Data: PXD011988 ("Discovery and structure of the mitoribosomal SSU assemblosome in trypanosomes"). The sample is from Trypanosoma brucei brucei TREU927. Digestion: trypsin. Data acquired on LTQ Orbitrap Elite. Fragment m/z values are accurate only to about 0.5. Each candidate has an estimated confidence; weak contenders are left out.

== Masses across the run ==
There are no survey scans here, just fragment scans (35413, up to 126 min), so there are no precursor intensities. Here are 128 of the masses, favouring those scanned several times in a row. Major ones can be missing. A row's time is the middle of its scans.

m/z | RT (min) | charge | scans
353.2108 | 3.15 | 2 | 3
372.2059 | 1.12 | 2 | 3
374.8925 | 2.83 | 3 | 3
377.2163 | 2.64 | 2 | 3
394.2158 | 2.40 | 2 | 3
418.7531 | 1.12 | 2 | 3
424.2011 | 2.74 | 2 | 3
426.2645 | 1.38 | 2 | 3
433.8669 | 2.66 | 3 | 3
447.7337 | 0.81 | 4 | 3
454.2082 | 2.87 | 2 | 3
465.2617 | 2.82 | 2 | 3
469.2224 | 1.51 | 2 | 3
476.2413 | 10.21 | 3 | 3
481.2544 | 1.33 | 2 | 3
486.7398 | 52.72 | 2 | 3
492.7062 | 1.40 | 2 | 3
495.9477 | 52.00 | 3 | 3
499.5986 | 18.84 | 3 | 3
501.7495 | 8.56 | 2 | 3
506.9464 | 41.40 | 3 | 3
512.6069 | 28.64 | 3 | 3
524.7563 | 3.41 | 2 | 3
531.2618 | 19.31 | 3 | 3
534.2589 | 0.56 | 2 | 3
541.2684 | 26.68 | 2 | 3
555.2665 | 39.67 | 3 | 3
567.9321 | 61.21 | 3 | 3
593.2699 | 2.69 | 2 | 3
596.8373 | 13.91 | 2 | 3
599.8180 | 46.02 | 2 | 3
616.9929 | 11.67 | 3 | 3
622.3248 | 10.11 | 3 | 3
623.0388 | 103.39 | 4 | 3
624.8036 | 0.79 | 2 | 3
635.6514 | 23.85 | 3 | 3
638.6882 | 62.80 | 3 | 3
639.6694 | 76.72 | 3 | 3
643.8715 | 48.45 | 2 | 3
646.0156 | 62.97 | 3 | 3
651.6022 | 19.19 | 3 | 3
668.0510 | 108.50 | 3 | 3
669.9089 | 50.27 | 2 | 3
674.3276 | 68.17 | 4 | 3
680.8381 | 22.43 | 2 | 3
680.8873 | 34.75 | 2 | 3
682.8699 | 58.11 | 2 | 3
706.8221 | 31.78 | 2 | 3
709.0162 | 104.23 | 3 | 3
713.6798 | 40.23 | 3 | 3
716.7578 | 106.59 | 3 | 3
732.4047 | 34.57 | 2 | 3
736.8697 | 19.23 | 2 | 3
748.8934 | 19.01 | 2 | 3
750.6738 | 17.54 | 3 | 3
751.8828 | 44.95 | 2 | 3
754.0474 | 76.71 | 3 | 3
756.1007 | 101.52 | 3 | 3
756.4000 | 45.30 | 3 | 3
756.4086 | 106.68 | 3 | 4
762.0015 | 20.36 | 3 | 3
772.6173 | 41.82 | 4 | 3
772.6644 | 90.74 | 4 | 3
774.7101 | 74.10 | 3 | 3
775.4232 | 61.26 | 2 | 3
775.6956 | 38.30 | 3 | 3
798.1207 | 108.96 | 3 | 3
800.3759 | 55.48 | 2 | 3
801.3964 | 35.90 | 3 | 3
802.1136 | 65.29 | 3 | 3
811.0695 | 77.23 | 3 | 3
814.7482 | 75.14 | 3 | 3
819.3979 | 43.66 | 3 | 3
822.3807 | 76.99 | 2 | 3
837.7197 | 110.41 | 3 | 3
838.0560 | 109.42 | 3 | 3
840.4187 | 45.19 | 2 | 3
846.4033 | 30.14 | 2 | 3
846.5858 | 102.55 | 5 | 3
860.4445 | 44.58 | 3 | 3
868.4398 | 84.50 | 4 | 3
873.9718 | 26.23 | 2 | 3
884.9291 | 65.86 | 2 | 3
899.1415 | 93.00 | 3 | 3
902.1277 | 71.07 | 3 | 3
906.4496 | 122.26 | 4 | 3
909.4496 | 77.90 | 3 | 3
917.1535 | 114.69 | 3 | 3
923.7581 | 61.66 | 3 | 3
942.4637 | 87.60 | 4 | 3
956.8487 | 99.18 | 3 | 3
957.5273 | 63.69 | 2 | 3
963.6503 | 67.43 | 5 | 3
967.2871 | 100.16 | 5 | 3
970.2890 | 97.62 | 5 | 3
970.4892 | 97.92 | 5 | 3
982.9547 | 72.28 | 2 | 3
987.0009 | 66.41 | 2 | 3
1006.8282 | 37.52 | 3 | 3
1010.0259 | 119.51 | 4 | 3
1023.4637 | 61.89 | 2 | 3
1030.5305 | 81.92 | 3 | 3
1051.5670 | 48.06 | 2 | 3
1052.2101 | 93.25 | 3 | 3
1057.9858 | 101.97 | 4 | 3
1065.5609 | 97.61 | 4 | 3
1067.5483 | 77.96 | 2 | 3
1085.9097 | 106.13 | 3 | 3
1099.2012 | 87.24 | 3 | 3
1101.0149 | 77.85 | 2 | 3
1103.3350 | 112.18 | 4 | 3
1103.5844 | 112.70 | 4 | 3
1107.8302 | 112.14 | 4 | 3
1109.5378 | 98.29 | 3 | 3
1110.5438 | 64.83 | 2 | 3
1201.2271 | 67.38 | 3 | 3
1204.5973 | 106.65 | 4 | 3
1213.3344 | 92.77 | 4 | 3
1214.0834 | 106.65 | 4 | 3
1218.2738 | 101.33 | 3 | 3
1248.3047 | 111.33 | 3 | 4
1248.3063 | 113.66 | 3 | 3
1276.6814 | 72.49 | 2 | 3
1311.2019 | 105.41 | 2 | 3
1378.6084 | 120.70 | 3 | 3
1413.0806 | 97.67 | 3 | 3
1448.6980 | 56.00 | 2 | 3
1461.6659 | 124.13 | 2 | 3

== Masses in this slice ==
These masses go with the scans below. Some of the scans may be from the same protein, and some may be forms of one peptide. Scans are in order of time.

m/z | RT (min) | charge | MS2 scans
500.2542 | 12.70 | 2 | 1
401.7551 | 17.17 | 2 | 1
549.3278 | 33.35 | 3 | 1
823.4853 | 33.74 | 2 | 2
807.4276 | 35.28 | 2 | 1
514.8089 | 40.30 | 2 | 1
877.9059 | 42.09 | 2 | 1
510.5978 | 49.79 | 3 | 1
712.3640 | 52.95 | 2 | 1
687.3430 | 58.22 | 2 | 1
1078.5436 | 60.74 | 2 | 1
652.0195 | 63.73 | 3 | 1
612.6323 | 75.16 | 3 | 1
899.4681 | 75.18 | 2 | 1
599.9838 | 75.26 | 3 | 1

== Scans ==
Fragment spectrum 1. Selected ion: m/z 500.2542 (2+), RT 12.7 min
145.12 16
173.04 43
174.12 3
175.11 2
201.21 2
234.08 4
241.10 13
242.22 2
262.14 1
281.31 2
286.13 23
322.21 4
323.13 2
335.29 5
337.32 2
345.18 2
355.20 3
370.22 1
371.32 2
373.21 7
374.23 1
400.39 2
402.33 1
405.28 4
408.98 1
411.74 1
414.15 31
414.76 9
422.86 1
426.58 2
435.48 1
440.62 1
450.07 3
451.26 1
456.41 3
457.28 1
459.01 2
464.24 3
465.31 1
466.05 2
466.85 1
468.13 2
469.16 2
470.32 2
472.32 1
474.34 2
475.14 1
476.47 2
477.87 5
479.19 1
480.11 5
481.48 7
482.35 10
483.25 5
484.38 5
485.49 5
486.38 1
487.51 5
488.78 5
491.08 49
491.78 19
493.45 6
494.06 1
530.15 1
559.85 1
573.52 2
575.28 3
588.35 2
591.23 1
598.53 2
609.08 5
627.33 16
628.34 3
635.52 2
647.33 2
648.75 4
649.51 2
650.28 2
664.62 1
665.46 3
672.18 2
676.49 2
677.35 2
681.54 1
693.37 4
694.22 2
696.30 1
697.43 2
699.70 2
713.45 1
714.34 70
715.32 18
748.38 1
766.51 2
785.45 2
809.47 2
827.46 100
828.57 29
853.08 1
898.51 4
Fragment assignments:
145.12,a2
173.04,b2
234.08,y2
241.10,y4-H2O++ or y4-NH3++
286.13,b3
335.29,y3
355.20,b4-H2O
373.21,b4
374.23,b4 isotope
414.15,y7++
491.08,precursor-H2O++
627.33,y5
628.34,y5 isotope
665.46,b6
714.34,y6
715.32,y6 isotope
827.46,y7
828.57,y7 isotope
898.51,y8
Matches:
  TALSEYTSK [0.99]
Source protein: Pentacotripeptide-repeat region of PRORP domain-containing protein (Tb11.02.5120, Q384U4)

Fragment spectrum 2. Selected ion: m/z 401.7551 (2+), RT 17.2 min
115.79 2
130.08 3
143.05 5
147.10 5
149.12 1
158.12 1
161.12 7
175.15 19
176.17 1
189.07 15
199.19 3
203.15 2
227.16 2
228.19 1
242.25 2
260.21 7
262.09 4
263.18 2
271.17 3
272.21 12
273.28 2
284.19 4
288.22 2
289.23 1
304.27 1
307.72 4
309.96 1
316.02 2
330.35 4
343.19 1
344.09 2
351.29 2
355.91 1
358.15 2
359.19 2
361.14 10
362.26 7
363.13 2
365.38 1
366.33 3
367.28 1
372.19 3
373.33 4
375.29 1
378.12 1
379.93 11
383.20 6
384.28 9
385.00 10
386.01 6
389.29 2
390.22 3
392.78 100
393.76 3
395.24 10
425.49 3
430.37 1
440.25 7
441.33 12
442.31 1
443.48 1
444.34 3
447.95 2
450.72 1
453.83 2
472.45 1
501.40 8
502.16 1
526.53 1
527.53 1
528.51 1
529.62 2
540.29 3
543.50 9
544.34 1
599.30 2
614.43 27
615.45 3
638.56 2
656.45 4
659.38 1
Fragment assignments:
130.08,y1-NH3
147.10,y1
161.12,a2
189.07,b2
260.21,y2
284.19,b3-H2O
373.33,y3
392.78,precursor-H2O++
501.40,y4
614.43,y5
615.45,y5 isotope
656.45,b6
Matches:
  STIQILK [0.95]
Source protein: Pentacotripeptide-repeat region of PRORP domain-containing protein (Tb11.02.5120, Q384U4)

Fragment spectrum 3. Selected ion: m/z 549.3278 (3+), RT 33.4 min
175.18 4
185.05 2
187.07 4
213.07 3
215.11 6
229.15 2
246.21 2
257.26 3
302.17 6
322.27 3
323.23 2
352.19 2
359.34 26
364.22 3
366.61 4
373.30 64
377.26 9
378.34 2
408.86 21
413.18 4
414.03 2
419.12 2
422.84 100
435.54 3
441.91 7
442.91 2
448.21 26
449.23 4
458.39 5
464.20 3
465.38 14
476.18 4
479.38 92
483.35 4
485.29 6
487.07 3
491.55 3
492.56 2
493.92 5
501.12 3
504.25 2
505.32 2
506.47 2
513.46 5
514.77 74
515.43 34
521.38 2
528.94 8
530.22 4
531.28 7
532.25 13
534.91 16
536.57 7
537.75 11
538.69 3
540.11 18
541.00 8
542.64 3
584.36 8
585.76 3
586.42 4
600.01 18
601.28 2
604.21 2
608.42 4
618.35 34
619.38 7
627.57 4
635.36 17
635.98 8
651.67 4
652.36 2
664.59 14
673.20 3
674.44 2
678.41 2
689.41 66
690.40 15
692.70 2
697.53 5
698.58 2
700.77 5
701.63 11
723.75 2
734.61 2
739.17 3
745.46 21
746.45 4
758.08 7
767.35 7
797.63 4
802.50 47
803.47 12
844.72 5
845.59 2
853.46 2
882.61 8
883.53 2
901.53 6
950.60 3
Fragment assignments:
175.18,y1
246.21,y2
373.30,b7++
377.26,y3
378.34,y3 isotope
422.84,b8++
448.21,y4
449.23,y4 isotope
479.38,b9++
514.77,b10++
600.01,b12++
608.42,b6
618.35,y6
619.38,y6 isotope
635.36,b13++
689.41,y7
690.40,y7 isotope
745.46,b7
746.45,b7 isotope
802.50,y8
803.47,y8 isotope
901.53,y9
Matches:
  IGIRPAHVLAAVAMAR [0.99]
Source protein: Pentacotripeptide-repeat region of PRORP domain-containing protein (Tb11.02.5120, Q384U4)

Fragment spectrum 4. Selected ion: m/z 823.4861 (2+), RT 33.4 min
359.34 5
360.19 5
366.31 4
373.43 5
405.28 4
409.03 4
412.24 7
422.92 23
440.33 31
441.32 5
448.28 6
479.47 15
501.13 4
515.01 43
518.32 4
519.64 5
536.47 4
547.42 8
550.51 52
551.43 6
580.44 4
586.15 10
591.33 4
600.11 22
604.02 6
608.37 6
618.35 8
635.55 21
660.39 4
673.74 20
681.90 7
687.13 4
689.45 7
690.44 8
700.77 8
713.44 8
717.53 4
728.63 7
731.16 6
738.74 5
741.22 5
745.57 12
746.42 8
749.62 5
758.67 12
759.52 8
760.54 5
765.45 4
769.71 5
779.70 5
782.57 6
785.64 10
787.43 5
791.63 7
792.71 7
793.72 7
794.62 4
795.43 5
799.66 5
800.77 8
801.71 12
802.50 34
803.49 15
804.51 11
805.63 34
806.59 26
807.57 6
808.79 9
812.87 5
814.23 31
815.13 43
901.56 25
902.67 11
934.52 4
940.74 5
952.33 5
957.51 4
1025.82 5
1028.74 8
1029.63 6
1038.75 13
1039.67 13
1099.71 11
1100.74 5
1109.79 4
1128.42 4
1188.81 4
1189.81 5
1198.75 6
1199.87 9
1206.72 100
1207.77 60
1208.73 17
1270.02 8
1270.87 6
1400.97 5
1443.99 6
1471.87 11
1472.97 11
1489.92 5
The same neutral mass as scan 3, at another charge and at about the same time. Recurring here: scan 3's b10++, b12++, b13++, y4, y6, y7, y8 and y9.
Fragment assignments:
360.19,y3-NH3
412.24,a4
422.92,b8++
440.33,b4
441.32,b4 isotope
448.28,y4
479.47,b9++
515.01,b10++
547.42,y5
550.51,b11++
580.44,a6
591.33,b6-NH3
600.11,b12++
608.37,b6
618.35,y6
635.55,b13++
681.90,y13++
689.45,y7
717.53,a7
745.57,b7
746.42,b7 isotope
802.50,y8
803.49,y8 isotope
814.23,precursor-H2O++
901.56,y9
902.67,y9 isotope
1028.74,b10
1029.63,b10 isotope
1038.75,y10
1099.71,b11
1100.74,b11 isotope
1109.79,y11
1198.75,b12
1206.72,y12
1207.77,y12 isotope
1400.97,b14
1471.87,b15
1472.97,b15 isotope
Matches:
  IGIRPAHVLAAVAMAR [0.99]
Source protein: Pentacotripeptide-repeat region of PRORP domain-containing protein (Tb11.02.5120, Q384U4)

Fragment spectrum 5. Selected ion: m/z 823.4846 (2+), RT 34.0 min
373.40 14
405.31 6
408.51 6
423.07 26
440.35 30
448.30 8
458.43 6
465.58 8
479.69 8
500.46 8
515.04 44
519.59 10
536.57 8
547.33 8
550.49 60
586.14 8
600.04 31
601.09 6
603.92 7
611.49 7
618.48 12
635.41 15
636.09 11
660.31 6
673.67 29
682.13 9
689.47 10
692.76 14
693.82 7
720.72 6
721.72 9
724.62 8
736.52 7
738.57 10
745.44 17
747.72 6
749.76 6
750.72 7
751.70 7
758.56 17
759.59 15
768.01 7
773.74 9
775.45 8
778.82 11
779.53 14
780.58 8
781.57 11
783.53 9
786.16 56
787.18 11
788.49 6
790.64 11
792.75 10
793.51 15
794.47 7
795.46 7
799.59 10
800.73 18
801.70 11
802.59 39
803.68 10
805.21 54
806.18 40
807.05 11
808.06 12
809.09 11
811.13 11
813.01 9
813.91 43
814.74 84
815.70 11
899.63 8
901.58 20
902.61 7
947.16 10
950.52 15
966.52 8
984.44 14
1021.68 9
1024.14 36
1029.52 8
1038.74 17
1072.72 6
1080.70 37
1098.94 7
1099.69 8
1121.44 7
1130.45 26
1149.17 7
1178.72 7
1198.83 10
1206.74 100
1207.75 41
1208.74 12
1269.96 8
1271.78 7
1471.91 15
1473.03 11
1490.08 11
The same precursor as scan 4. Shared peaks include that scan's y5, y6, y7, y8, y9, y10, y12 and y13++.
Fragment assignments:
440.35,b4
448.30,y4
515.04,b10++
547.33,y5
550.49,b11++
600.04,b12++
603.92,y12++
618.48,y6
682.13,y13++
689.47,y7
736.52,b15++
738.57,y14++
745.44,b7
802.59,y8
803.68,y8 isotope
814.74,precursor-H2O++
901.58,y9
902.61,y9 isotope
1038.74,y10
1099.69,b11
1198.83,b12
1206.74,y12
1207.75,y12 isotope
1269.96,b13
1471.91,b15
1473.03,b15 isotope
Matches:
  IGIRPAHVLAAVAMAR [0.99]
Source protein: Pentacotripeptide-repeat region of PRORP domain-containing protein (Tb11.02.5120, Q384U4)

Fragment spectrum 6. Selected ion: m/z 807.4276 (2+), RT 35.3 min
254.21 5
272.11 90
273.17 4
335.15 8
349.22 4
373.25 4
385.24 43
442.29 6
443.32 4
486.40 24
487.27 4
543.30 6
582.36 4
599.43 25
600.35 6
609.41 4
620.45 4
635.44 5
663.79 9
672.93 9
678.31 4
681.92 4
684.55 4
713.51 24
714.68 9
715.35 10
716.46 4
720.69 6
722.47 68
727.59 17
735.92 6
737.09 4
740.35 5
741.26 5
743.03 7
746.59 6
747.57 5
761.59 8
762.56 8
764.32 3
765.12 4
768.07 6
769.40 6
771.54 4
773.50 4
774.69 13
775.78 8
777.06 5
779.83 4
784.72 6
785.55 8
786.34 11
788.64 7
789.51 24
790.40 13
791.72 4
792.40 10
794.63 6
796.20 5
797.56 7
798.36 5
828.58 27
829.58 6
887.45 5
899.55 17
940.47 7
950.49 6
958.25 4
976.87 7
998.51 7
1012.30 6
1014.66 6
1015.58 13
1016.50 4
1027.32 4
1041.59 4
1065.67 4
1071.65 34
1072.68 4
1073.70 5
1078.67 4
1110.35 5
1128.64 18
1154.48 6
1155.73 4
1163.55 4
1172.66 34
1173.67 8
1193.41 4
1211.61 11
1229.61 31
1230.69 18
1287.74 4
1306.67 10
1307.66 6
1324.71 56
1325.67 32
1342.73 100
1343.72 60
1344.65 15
Fragment assignments:
254.21,y2-H2O
272.11,y2
385.24,y3
442.29,b5
486.40,y4
487.27,y4 isotope
543.30,b6
599.43,y5
600.35,b7
672.93,y13++
713.51,y14-H2O++
715.35,b8
716.46,b8 isotope
722.47,y14++
727.59,y6
786.34,b9
828.58,y7
829.58,y7 isotope
887.45,b10
899.55,y8
998.51,b11-NH3
1014.66,y9
1015.58,b11
1016.50,b11 isotope
1071.65,y10
1072.68,y10 isotope
1128.64,b12
1172.66,y11
1173.67,y11 isotope
1211.61,b13-H2O
1229.61,b13
1230.69,b13 isotope
1287.74,y12
1324.71,b14-H2O
1325.67,b14-H2O isotope
1342.73,b14
1343.72,b14 isotope
Matches:
  AVVGDTGDATQLTIPR [0.99]
Source protein: Pentacotripeptide-repeat region of PRORP domain-containing protein (Tb11.02.5120, Q384U4)

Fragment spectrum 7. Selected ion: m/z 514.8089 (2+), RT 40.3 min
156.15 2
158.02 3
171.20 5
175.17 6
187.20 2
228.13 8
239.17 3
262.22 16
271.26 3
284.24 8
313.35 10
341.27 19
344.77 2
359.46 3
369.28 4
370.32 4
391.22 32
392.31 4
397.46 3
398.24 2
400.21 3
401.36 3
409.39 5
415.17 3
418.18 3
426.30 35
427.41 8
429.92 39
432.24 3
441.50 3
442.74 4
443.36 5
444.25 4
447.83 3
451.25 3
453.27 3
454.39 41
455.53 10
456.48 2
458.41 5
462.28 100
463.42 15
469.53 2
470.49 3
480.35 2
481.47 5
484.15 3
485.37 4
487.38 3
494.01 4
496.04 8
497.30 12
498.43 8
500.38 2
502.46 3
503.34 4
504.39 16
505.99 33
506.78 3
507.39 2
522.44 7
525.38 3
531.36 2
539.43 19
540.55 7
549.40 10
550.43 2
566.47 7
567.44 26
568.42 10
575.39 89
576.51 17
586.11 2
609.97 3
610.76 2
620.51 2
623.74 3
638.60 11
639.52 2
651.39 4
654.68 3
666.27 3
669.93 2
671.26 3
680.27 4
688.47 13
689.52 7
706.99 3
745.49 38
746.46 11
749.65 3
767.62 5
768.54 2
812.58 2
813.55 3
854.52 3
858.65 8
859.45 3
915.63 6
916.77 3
Fragment assignments:
171.20,b2
175.17,y1
262.22,y2
284.24,b3
313.35,a4
341.27,b4
391.22,y3
392.31,y3 isotope
429.92,y8++
454.39,b5
455.53,b5 isotope
462.28,y4
463.42,y4 isotope
505.99,precursor-H2O++
539.43,a6
549.40,b6-H2O
550.43,b6-H2O isotope
567.44,b6
568.42,b6 isotope
575.39,y5
576.51,y5 isotope
620.51,b7-H2O
638.60,b7
639.52,b7 isotope
688.47,y6
689.52,y6 isotope
745.49,y7
746.46,y7 isotope
767.62,b8
768.54,b8 isotope
854.52,b9
858.65,y8
859.45,y8 isotope
915.63,y9
916.77,y9 isotope
Matches:
  LGLGLLAESR [0.99]
Source protein: Pentacotripeptide-repeat region of PRORP domain-containing protein (Tb11.02.5120, Q384U4)

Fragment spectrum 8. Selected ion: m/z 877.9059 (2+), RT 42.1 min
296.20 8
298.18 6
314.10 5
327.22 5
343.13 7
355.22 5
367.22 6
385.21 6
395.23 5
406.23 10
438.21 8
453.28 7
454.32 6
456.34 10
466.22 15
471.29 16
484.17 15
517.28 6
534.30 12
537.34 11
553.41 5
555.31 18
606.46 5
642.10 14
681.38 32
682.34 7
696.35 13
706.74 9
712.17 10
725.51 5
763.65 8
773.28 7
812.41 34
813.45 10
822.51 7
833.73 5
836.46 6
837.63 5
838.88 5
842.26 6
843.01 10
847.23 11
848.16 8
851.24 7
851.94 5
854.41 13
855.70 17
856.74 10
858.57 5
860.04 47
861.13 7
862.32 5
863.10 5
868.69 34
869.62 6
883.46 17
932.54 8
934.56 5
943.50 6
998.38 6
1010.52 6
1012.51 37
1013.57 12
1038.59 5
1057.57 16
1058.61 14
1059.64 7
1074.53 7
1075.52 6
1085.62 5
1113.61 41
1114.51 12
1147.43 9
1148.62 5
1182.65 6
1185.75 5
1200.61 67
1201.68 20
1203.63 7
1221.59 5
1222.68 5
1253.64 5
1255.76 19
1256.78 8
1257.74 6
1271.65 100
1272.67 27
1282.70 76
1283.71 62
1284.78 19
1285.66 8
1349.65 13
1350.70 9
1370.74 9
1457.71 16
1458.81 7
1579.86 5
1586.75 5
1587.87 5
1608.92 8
Fragment assignments:
298.18,b3
367.22,b4-H2O
385.21,b4
406.23,y3
456.34,a5
466.22,b5-H2O
484.17,b5
517.28,y4-NH3
534.30,y4
537.34,b6-H2O
555.31,b6
681.38,y5
682.34,y5 isotope
725.51,b8-H2O
812.41,y6
813.45,y6 isotope
854.41,b9-H2O
868.69,precursor-H2O++
883.46,y7
943.50,b10
1012.51,y8
1013.57,y8 isotope
1074.53,b11
1075.52,b11 isotope
1113.61,y9
1114.51,y9 isotope
1182.65,y10-H2O
1200.61,y10
1201.68,y10 isotope
1203.63,b12-H2O
1221.59,b12
1222.68,b12 isotope
1253.64,y11-H2O
1271.65,y11
1272.67,y11 isotope
1349.65,b13
1350.70,b13 isotope
1370.74,y12
1457.71,y13
1458.81,y13 isotope
1586.75,y14
1587.87,y14 isotope
Matches:
  APESVASTEAMFQC[+57.0215]VK [0.99]
Source protein: Pentacotripeptide-repeat region of PRORP domain-containing protein (Tb11.02.5120, Q384U4)

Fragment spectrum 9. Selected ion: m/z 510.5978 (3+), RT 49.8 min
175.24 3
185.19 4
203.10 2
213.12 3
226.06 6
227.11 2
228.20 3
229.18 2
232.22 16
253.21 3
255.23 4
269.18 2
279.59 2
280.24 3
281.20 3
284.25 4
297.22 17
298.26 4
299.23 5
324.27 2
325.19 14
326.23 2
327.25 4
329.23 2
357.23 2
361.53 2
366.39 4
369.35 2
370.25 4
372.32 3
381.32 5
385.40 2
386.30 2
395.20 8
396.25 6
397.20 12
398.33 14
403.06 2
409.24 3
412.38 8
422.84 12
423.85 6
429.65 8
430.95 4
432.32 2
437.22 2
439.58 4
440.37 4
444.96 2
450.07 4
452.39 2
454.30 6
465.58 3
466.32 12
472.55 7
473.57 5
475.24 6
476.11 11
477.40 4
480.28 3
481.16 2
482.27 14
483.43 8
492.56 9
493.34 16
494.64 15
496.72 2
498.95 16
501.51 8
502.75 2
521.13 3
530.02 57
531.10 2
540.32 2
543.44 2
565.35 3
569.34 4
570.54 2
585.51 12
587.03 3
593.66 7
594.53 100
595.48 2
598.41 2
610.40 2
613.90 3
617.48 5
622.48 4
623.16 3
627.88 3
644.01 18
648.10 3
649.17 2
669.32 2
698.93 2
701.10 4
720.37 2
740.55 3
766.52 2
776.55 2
Fragment assignments:
175.24,y1
325.19,b3-H2O
422.84,y7++
530.02,y9++
594.53,y10++
644.01,y11++
Matches:
  ENVEDVLEEIGKR [0.95]
Source protein: Pentacotripeptide-repeat region of PRORP domain-containing protein (Tb11.02.5120, Q384U4)

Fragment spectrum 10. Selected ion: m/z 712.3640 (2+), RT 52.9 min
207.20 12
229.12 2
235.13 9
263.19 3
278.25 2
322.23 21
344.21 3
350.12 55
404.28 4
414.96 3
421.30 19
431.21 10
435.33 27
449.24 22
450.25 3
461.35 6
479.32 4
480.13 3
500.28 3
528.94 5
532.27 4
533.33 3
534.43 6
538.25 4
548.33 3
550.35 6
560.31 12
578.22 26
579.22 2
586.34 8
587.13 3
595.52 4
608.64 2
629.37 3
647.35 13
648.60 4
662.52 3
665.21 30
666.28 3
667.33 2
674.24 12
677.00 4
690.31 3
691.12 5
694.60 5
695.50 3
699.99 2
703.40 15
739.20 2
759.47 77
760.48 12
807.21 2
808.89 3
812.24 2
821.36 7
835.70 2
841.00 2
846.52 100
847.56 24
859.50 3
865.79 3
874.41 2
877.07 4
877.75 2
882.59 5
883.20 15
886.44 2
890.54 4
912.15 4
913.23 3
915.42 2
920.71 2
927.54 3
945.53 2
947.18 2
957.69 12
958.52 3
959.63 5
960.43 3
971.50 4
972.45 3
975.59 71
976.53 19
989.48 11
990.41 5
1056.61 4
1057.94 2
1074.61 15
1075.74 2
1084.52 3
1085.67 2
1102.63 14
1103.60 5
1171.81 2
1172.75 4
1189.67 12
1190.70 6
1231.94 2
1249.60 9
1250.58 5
Fragment assignments:
207.20,a2
235.13,b2
322.23,y2
350.12,b3
421.30,a4
431.21,b4-H2O
435.33,y3
449.24,b4
450.25,b4 isotope
534.43,y4
550.35,a5
560.31,b5-H2O
578.22,b5
579.22,b5 isotope
647.35,b6-H2O
662.52,y5
665.21,b6
666.28,b6 isotope
703.40,precursor-H2O++
759.47,y6
760.48,y6 isotope
846.52,y7
847.56,y7 isotope
890.54,b8
971.50,b9-H2O
975.59,y8
976.53,y8 isotope
989.48,b9
990.41,b9 isotope
1056.61,y9-H2O
1074.61,y9
1075.74,y9 isotope
1084.52,b10-H2O
1102.63,b10
1103.60,b10 isotope
1189.67,y10
1190.70,y10 isotope
1249.60,b11
1250.58,b11 isotope
Matches:
  SFDVESPQVLFR [0.99]
Source protein: Pentacotripeptide-repeat region of PRORP domain-containing protein (Tb11.02.5120, Q384U4)

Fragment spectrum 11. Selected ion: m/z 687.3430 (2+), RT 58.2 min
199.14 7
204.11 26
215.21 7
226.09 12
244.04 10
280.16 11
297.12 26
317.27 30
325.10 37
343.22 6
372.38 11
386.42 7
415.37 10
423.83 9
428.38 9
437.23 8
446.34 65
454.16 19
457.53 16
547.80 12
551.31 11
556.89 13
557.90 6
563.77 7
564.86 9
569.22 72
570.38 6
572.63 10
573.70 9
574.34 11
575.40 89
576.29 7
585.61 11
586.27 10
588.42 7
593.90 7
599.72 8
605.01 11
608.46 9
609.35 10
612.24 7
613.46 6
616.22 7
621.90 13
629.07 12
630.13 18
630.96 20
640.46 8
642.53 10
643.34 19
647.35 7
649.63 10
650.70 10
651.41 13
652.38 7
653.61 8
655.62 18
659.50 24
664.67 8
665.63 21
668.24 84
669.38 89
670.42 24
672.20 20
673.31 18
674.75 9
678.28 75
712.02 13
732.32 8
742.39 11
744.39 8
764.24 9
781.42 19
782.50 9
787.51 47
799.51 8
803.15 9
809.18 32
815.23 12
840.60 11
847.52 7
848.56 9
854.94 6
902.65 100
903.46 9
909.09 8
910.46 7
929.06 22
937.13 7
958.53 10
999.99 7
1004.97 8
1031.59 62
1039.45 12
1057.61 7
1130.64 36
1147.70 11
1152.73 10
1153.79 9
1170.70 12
Fragment assignments:
204.11,y2
226.09,b2-H2O
244.04,b2
317.27,y3
343.22,b3
446.34,y4
454.16,b4-H2O
569.22,b5-H2O
575.40,y5
576.29,y5 isotope
668.24,b6-H2O
678.28,precursor-H2O++
781.42,b7-H2O
782.50,b7-H2O isotope
787.51,y7
799.51,b7
902.65,y8
903.46,y8 isotope
910.46,b8-H2O
1031.59,y9
1039.45,b9-H2O
1057.61,b9
1130.64,y10
1170.70,b10
Matches:
  ENVEDVLEEIGK [0.99]
Source protein: Pentacotripeptide-repeat region of PRORP domain-containing protein (Tb11.02.5120, Q384U4)

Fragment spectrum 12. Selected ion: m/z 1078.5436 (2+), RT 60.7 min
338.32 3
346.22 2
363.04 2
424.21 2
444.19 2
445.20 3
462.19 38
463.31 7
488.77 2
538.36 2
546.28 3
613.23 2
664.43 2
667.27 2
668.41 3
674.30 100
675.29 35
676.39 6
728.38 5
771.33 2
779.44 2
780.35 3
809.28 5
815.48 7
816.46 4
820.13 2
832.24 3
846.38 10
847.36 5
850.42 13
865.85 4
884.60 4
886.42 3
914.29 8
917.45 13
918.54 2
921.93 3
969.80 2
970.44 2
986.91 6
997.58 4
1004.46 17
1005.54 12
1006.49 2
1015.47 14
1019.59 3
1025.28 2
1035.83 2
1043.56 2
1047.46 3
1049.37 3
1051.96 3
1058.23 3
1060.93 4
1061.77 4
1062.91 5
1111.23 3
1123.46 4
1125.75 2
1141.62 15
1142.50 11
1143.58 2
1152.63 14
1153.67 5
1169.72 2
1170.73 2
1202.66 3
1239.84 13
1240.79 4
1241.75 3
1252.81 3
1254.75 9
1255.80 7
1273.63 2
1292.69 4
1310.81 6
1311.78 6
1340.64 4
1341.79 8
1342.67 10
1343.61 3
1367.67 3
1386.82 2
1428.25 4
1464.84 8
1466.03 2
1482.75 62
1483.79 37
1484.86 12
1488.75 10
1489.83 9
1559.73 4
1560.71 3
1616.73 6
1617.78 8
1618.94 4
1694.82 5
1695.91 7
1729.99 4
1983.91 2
Fragment assignments:
346.22,y3-NH3
444.19,y4-H2O
445.20,y4-NH3
462.19,y4
463.31,y4 isotope
668.41,b7
674.30,y6
675.29,y6 isotope
780.35,y15++
815.48,b8
816.46,b8 isotope
846.38,y8
847.36,y8 isotope
884.60,b9-H2O
917.45,y9
918.54,y9 isotope
921.93,y18++
997.58,b10-H2O
1004.46,y10
1005.54,y10 isotope
1015.47,b10
1123.46,y11-H2O
1141.62,y11
1142.50,y11 isotope
1152.63,b11
1153.67,b11 isotope
1239.84,b12
1240.79,b12 isotope
1254.75,y12
1255.80,y12 isotope
1292.69,b13-H2O
1310.81,b13
1311.78,b13 isotope
1341.79,y13
1367.67,b14
1464.84,b15-H2O
1466.03,b15-H2O isotope
1482.75,b15
1483.79,b15 isotope
1488.75,y14
1489.83,y14 isotope
1559.73,y15
1560.71,y15 isotope
1616.73,y16
1694.82,b17
1695.91,b17 isotope
1729.99,y17
Matches:
  ALELLGAFSLHSAGDPDVGMR [0.99]
Source protein: Pentacotripeptide-repeat region of PRORP domain-containing protein (Tb11.02.5120, Q384U4)

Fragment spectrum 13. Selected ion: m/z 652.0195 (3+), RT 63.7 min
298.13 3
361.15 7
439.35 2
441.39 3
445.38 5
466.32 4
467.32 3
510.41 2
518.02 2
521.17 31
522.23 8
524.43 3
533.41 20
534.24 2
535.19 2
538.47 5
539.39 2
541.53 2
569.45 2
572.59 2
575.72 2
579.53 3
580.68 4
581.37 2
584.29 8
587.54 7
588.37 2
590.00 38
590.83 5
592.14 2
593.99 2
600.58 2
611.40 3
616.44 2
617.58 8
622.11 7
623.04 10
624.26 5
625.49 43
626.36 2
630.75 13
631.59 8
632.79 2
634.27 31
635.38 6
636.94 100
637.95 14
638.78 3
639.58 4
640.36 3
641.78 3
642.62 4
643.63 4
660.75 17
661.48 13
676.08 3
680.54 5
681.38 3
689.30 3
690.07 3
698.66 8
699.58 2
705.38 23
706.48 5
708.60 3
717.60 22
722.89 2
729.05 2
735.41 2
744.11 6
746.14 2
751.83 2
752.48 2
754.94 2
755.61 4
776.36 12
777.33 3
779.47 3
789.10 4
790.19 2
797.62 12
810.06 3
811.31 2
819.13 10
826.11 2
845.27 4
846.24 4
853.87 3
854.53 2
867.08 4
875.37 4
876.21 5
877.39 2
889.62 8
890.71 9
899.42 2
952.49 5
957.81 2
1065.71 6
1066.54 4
Fragment assignments:
361.15,y2
521.17,y3
522.23,y3 isotope
533.41,b10++
590.00,b11++
625.49,b12++
634.27,y4
635.38,y4 isotope
660.75,b13++
705.38,y5
706.48,y5 isotope
717.60,b14++
776.36,y6
777.33,y6 isotope
797.62,b15++
890.71,b16++ or y16-H2O++
952.49,b9
Matches:
  RGLNVEDPAILAALC[+57.0215]WR [0.90]
Source protein: Pentacotripeptide-repeat region of PRORP domain-containing protein (Tb11.02.5120, Q384U4)

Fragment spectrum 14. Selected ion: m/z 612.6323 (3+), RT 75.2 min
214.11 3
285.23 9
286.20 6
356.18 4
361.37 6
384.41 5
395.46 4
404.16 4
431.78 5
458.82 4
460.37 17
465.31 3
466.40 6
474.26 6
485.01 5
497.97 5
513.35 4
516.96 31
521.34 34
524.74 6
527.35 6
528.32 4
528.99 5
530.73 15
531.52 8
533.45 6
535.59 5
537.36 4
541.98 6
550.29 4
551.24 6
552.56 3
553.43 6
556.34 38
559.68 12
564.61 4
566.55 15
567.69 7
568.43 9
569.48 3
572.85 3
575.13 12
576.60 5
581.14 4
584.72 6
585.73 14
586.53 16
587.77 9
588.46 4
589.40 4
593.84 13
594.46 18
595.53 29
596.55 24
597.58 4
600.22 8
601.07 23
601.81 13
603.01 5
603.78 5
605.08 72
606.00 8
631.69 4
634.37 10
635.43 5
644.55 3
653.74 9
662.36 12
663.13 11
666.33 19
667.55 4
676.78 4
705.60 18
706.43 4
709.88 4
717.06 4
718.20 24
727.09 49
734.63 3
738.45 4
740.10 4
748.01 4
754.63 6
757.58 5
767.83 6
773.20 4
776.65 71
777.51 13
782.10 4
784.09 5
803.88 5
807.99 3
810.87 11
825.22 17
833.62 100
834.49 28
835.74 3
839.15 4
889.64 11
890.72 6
Compared with scan 13, the neutral mass is about 118.16 Da lighter. Recurring here: that scan's y2, y3, y4 and y5. Shifted by that mass, divided by the ion's charge: scan 13's b12++ to 566.55 (b11++ here), b13++ to 601.81 (b12++ here).
Fragment assignments:
285.23,b3
361.37,y2
384.41,b4
513.35,b5
521.34,y3
566.55,b11++
601.81,b12++
634.37,y4
635.43,y4 isotope
662.36,y11++
666.33,b6
705.60,y5
706.43,y5 isotope
727.09,y12++
776.65,y13++ or y6
833.62,y14++
889.64,y7
890.72,y7 isotope
Matches:
  GLNVEDPAILAALC[+57.0215]WR with a calcium ion in place of two protons (+37.947 Da); the site is not settled [0.90]
Source protein: Pentacotripeptide-repeat region of PRORP domain-containing protein (Tb11.02.5120, Q384U4)

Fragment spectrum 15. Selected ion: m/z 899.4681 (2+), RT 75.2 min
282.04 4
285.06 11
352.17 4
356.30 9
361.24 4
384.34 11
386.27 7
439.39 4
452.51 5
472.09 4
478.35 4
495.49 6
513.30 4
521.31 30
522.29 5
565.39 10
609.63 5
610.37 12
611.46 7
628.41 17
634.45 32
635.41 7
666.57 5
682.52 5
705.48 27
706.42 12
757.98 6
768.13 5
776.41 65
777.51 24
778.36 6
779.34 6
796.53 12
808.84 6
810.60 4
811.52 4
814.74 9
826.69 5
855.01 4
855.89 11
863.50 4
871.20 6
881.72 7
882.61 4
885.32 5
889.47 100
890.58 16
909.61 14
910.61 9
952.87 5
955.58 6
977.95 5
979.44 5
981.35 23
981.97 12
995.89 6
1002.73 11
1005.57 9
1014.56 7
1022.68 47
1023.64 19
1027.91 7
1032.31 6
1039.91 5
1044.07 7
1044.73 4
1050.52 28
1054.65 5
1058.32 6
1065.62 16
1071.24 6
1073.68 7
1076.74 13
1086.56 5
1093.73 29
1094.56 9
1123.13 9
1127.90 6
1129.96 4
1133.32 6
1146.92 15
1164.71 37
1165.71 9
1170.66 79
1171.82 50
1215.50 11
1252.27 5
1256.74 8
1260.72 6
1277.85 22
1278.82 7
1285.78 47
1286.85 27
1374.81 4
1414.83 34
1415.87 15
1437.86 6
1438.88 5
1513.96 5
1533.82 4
Against scan 14, this peptide measures about 37.95 Da lighter. Shared peaks include scan 14's b4, b5, y2, y3, y4, y5 and y7. Moved by the same mass, divided by the ion's charge: scan 14's b6 to 628.41, y14++ to 814.74.
Fragment assignments:
356.30,a4
361.24,y2
384.34,b4
495.49,b5-H2O
513.30,b5
521.31,y3
522.29,y3 isotope
610.37,b6-H2O
628.41,b6
634.45,y4
635.41,y4 isotope
705.48,y5
706.42,y5 isotope
776.41,y6
777.51,y6 isotope
796.53,b8
814.74,y14++
871.20,y15++
889.47,y7
909.61,b9
910.61,b9 isotope
1002.73,y8
1005.57,b10-NH3
1022.68,b10
1023.64,b10 isotope
1073.68,y9
1076.74,b11-NH3
1093.73,b11
1094.56,b11 isotope
1164.71,b12
1165.71,b12 isotope
1170.66,y10
1171.82,y10 isotope
1260.72,b13-NH3
1277.85,b13
1278.82,b13 isotope
1285.78,y11
1286.85,y11 isotope
1414.83,y12
1415.87,y12 isotope
1437.86,b14
1438.88,b14 isotope
1513.96,y13
Matches:
  GLNVEDPAILAALC[+57.0215]WR [0.99]
Source protein: Pentacotripeptide-repeat region of PRORP domain-containing protein (Tb11.02.5120, Q384U4)

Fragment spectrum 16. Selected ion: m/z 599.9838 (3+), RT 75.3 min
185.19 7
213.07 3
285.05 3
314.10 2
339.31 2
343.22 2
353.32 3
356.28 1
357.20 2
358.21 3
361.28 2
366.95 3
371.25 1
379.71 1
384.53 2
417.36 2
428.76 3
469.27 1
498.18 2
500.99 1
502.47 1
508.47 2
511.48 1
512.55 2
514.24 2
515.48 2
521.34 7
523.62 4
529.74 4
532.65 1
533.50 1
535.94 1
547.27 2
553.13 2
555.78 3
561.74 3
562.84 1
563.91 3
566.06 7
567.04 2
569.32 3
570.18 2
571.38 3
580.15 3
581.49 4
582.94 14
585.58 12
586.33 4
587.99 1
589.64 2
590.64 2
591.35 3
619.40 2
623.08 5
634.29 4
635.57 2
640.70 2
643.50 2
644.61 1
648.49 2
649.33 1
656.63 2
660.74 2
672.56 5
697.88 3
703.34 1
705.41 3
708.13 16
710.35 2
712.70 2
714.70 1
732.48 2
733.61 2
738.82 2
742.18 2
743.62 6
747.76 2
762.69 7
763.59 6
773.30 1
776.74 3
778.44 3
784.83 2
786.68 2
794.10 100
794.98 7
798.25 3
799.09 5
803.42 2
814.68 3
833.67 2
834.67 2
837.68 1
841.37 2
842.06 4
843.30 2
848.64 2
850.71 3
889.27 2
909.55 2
Same neutral mass as scan 15, at another charge and at about the same time. The peaks in common include scan 15's y3, y4 and y5.
Fragment assignments:
285.05,b3
521.34,y3
582.94,b12++
585.58,y10++
634.29,y4
705.41,y5
708.13,y12++
Matches:
  GLNVEDPAILAALC[+57.0215]WR [0.90]
Source protein: Pentacotripeptide-repeat region of PRORP domain-containing protein (Tb11.02.5120, Q384U4)

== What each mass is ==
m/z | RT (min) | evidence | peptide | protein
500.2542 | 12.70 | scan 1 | TALSEYTSK | Pentacotripeptide-repeat region of PRORP domain-containing protein (Q384U4)
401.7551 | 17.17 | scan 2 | STIQILK | Pentacotripeptide-repeat region of PRORP domain-containing protein (Q384U4)
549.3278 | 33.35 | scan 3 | IGIRPAHVLAAVAMAR | Pentacotripeptide-repeat region of PRORP domain-containing protein (Q384U4)
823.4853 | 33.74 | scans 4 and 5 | IGIRPAHVLAAVAMAR | Pentacotripeptide-repeat region of PRORP domain-containing protein (Q384U4)
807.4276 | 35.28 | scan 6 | AVVGDTGDATQLTIPR | Pentacotripeptide-repeat region of PRORP domain-containing protein (Q384U4)
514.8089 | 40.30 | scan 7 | LGLGLLAESR | Pentacotripeptide-repeat region of PRORP domain-containing protein (Q384U4)
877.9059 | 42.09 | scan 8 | APESVASTEAMFQC[+57.0215]VK | Pentacotripeptide-repeat region of PRORP domain-containing protein (Q384U4)
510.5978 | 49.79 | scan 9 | ENVEDVLEEIGKR | Pentacotripeptide-repeat region of PRORP domain-containing protein (Q384U4)
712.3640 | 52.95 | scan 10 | SFDVESPQVLFR | Pentacotripeptide-repeat region of PRORP domain-containing protein (Q384U4)
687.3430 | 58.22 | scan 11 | ENVEDVLEEIGK | Pentacotripeptide-repeat region of PRORP domain-containing protein (Q384U4)
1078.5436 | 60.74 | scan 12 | ALELLGAFSLHSAGDPDVGMR | Pentacotripeptide-repeat region of PRORP domain-containing protein (Q384U4)
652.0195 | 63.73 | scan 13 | RGLNVEDPAILAALC[+57.0215]WR | Pentacotripeptide-repeat region of PRORP domain-containing protein (Q384U4)
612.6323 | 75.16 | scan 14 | GLNVEDPAILAALC[+57.0215]WR + a calcium ion in place of two protons (+37.947 Da) (site open) | Pentacotripeptide-repeat region of PRORP domain-containing protein (Q384U4)
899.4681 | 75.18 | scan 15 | GLNVEDPAILAALC[+57.0215]WR | Pentacotripeptide-repeat region of PRORP domain-containing protein (Q384U4)
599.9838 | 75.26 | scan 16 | GLNVEDPAILAALC[+57.0215]WR | Pentacotripeptide-repeat region of PRORP domain-containing protein (Q384U4)

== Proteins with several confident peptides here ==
- Scans 1, 2, 3, 4, 5, 6, 7, 8, 9, 10, 11, 12, 13, 14, 15 and 16: 12 peptides of Pentacotripeptide-repeat region of PRORP domain-containing protein (Tb11.02.5120, Q384U4). These scans cover residues 478-487, 495-503, 555-595, 604-619, 629-635, 712-743 and 750-770 of its 946 residues.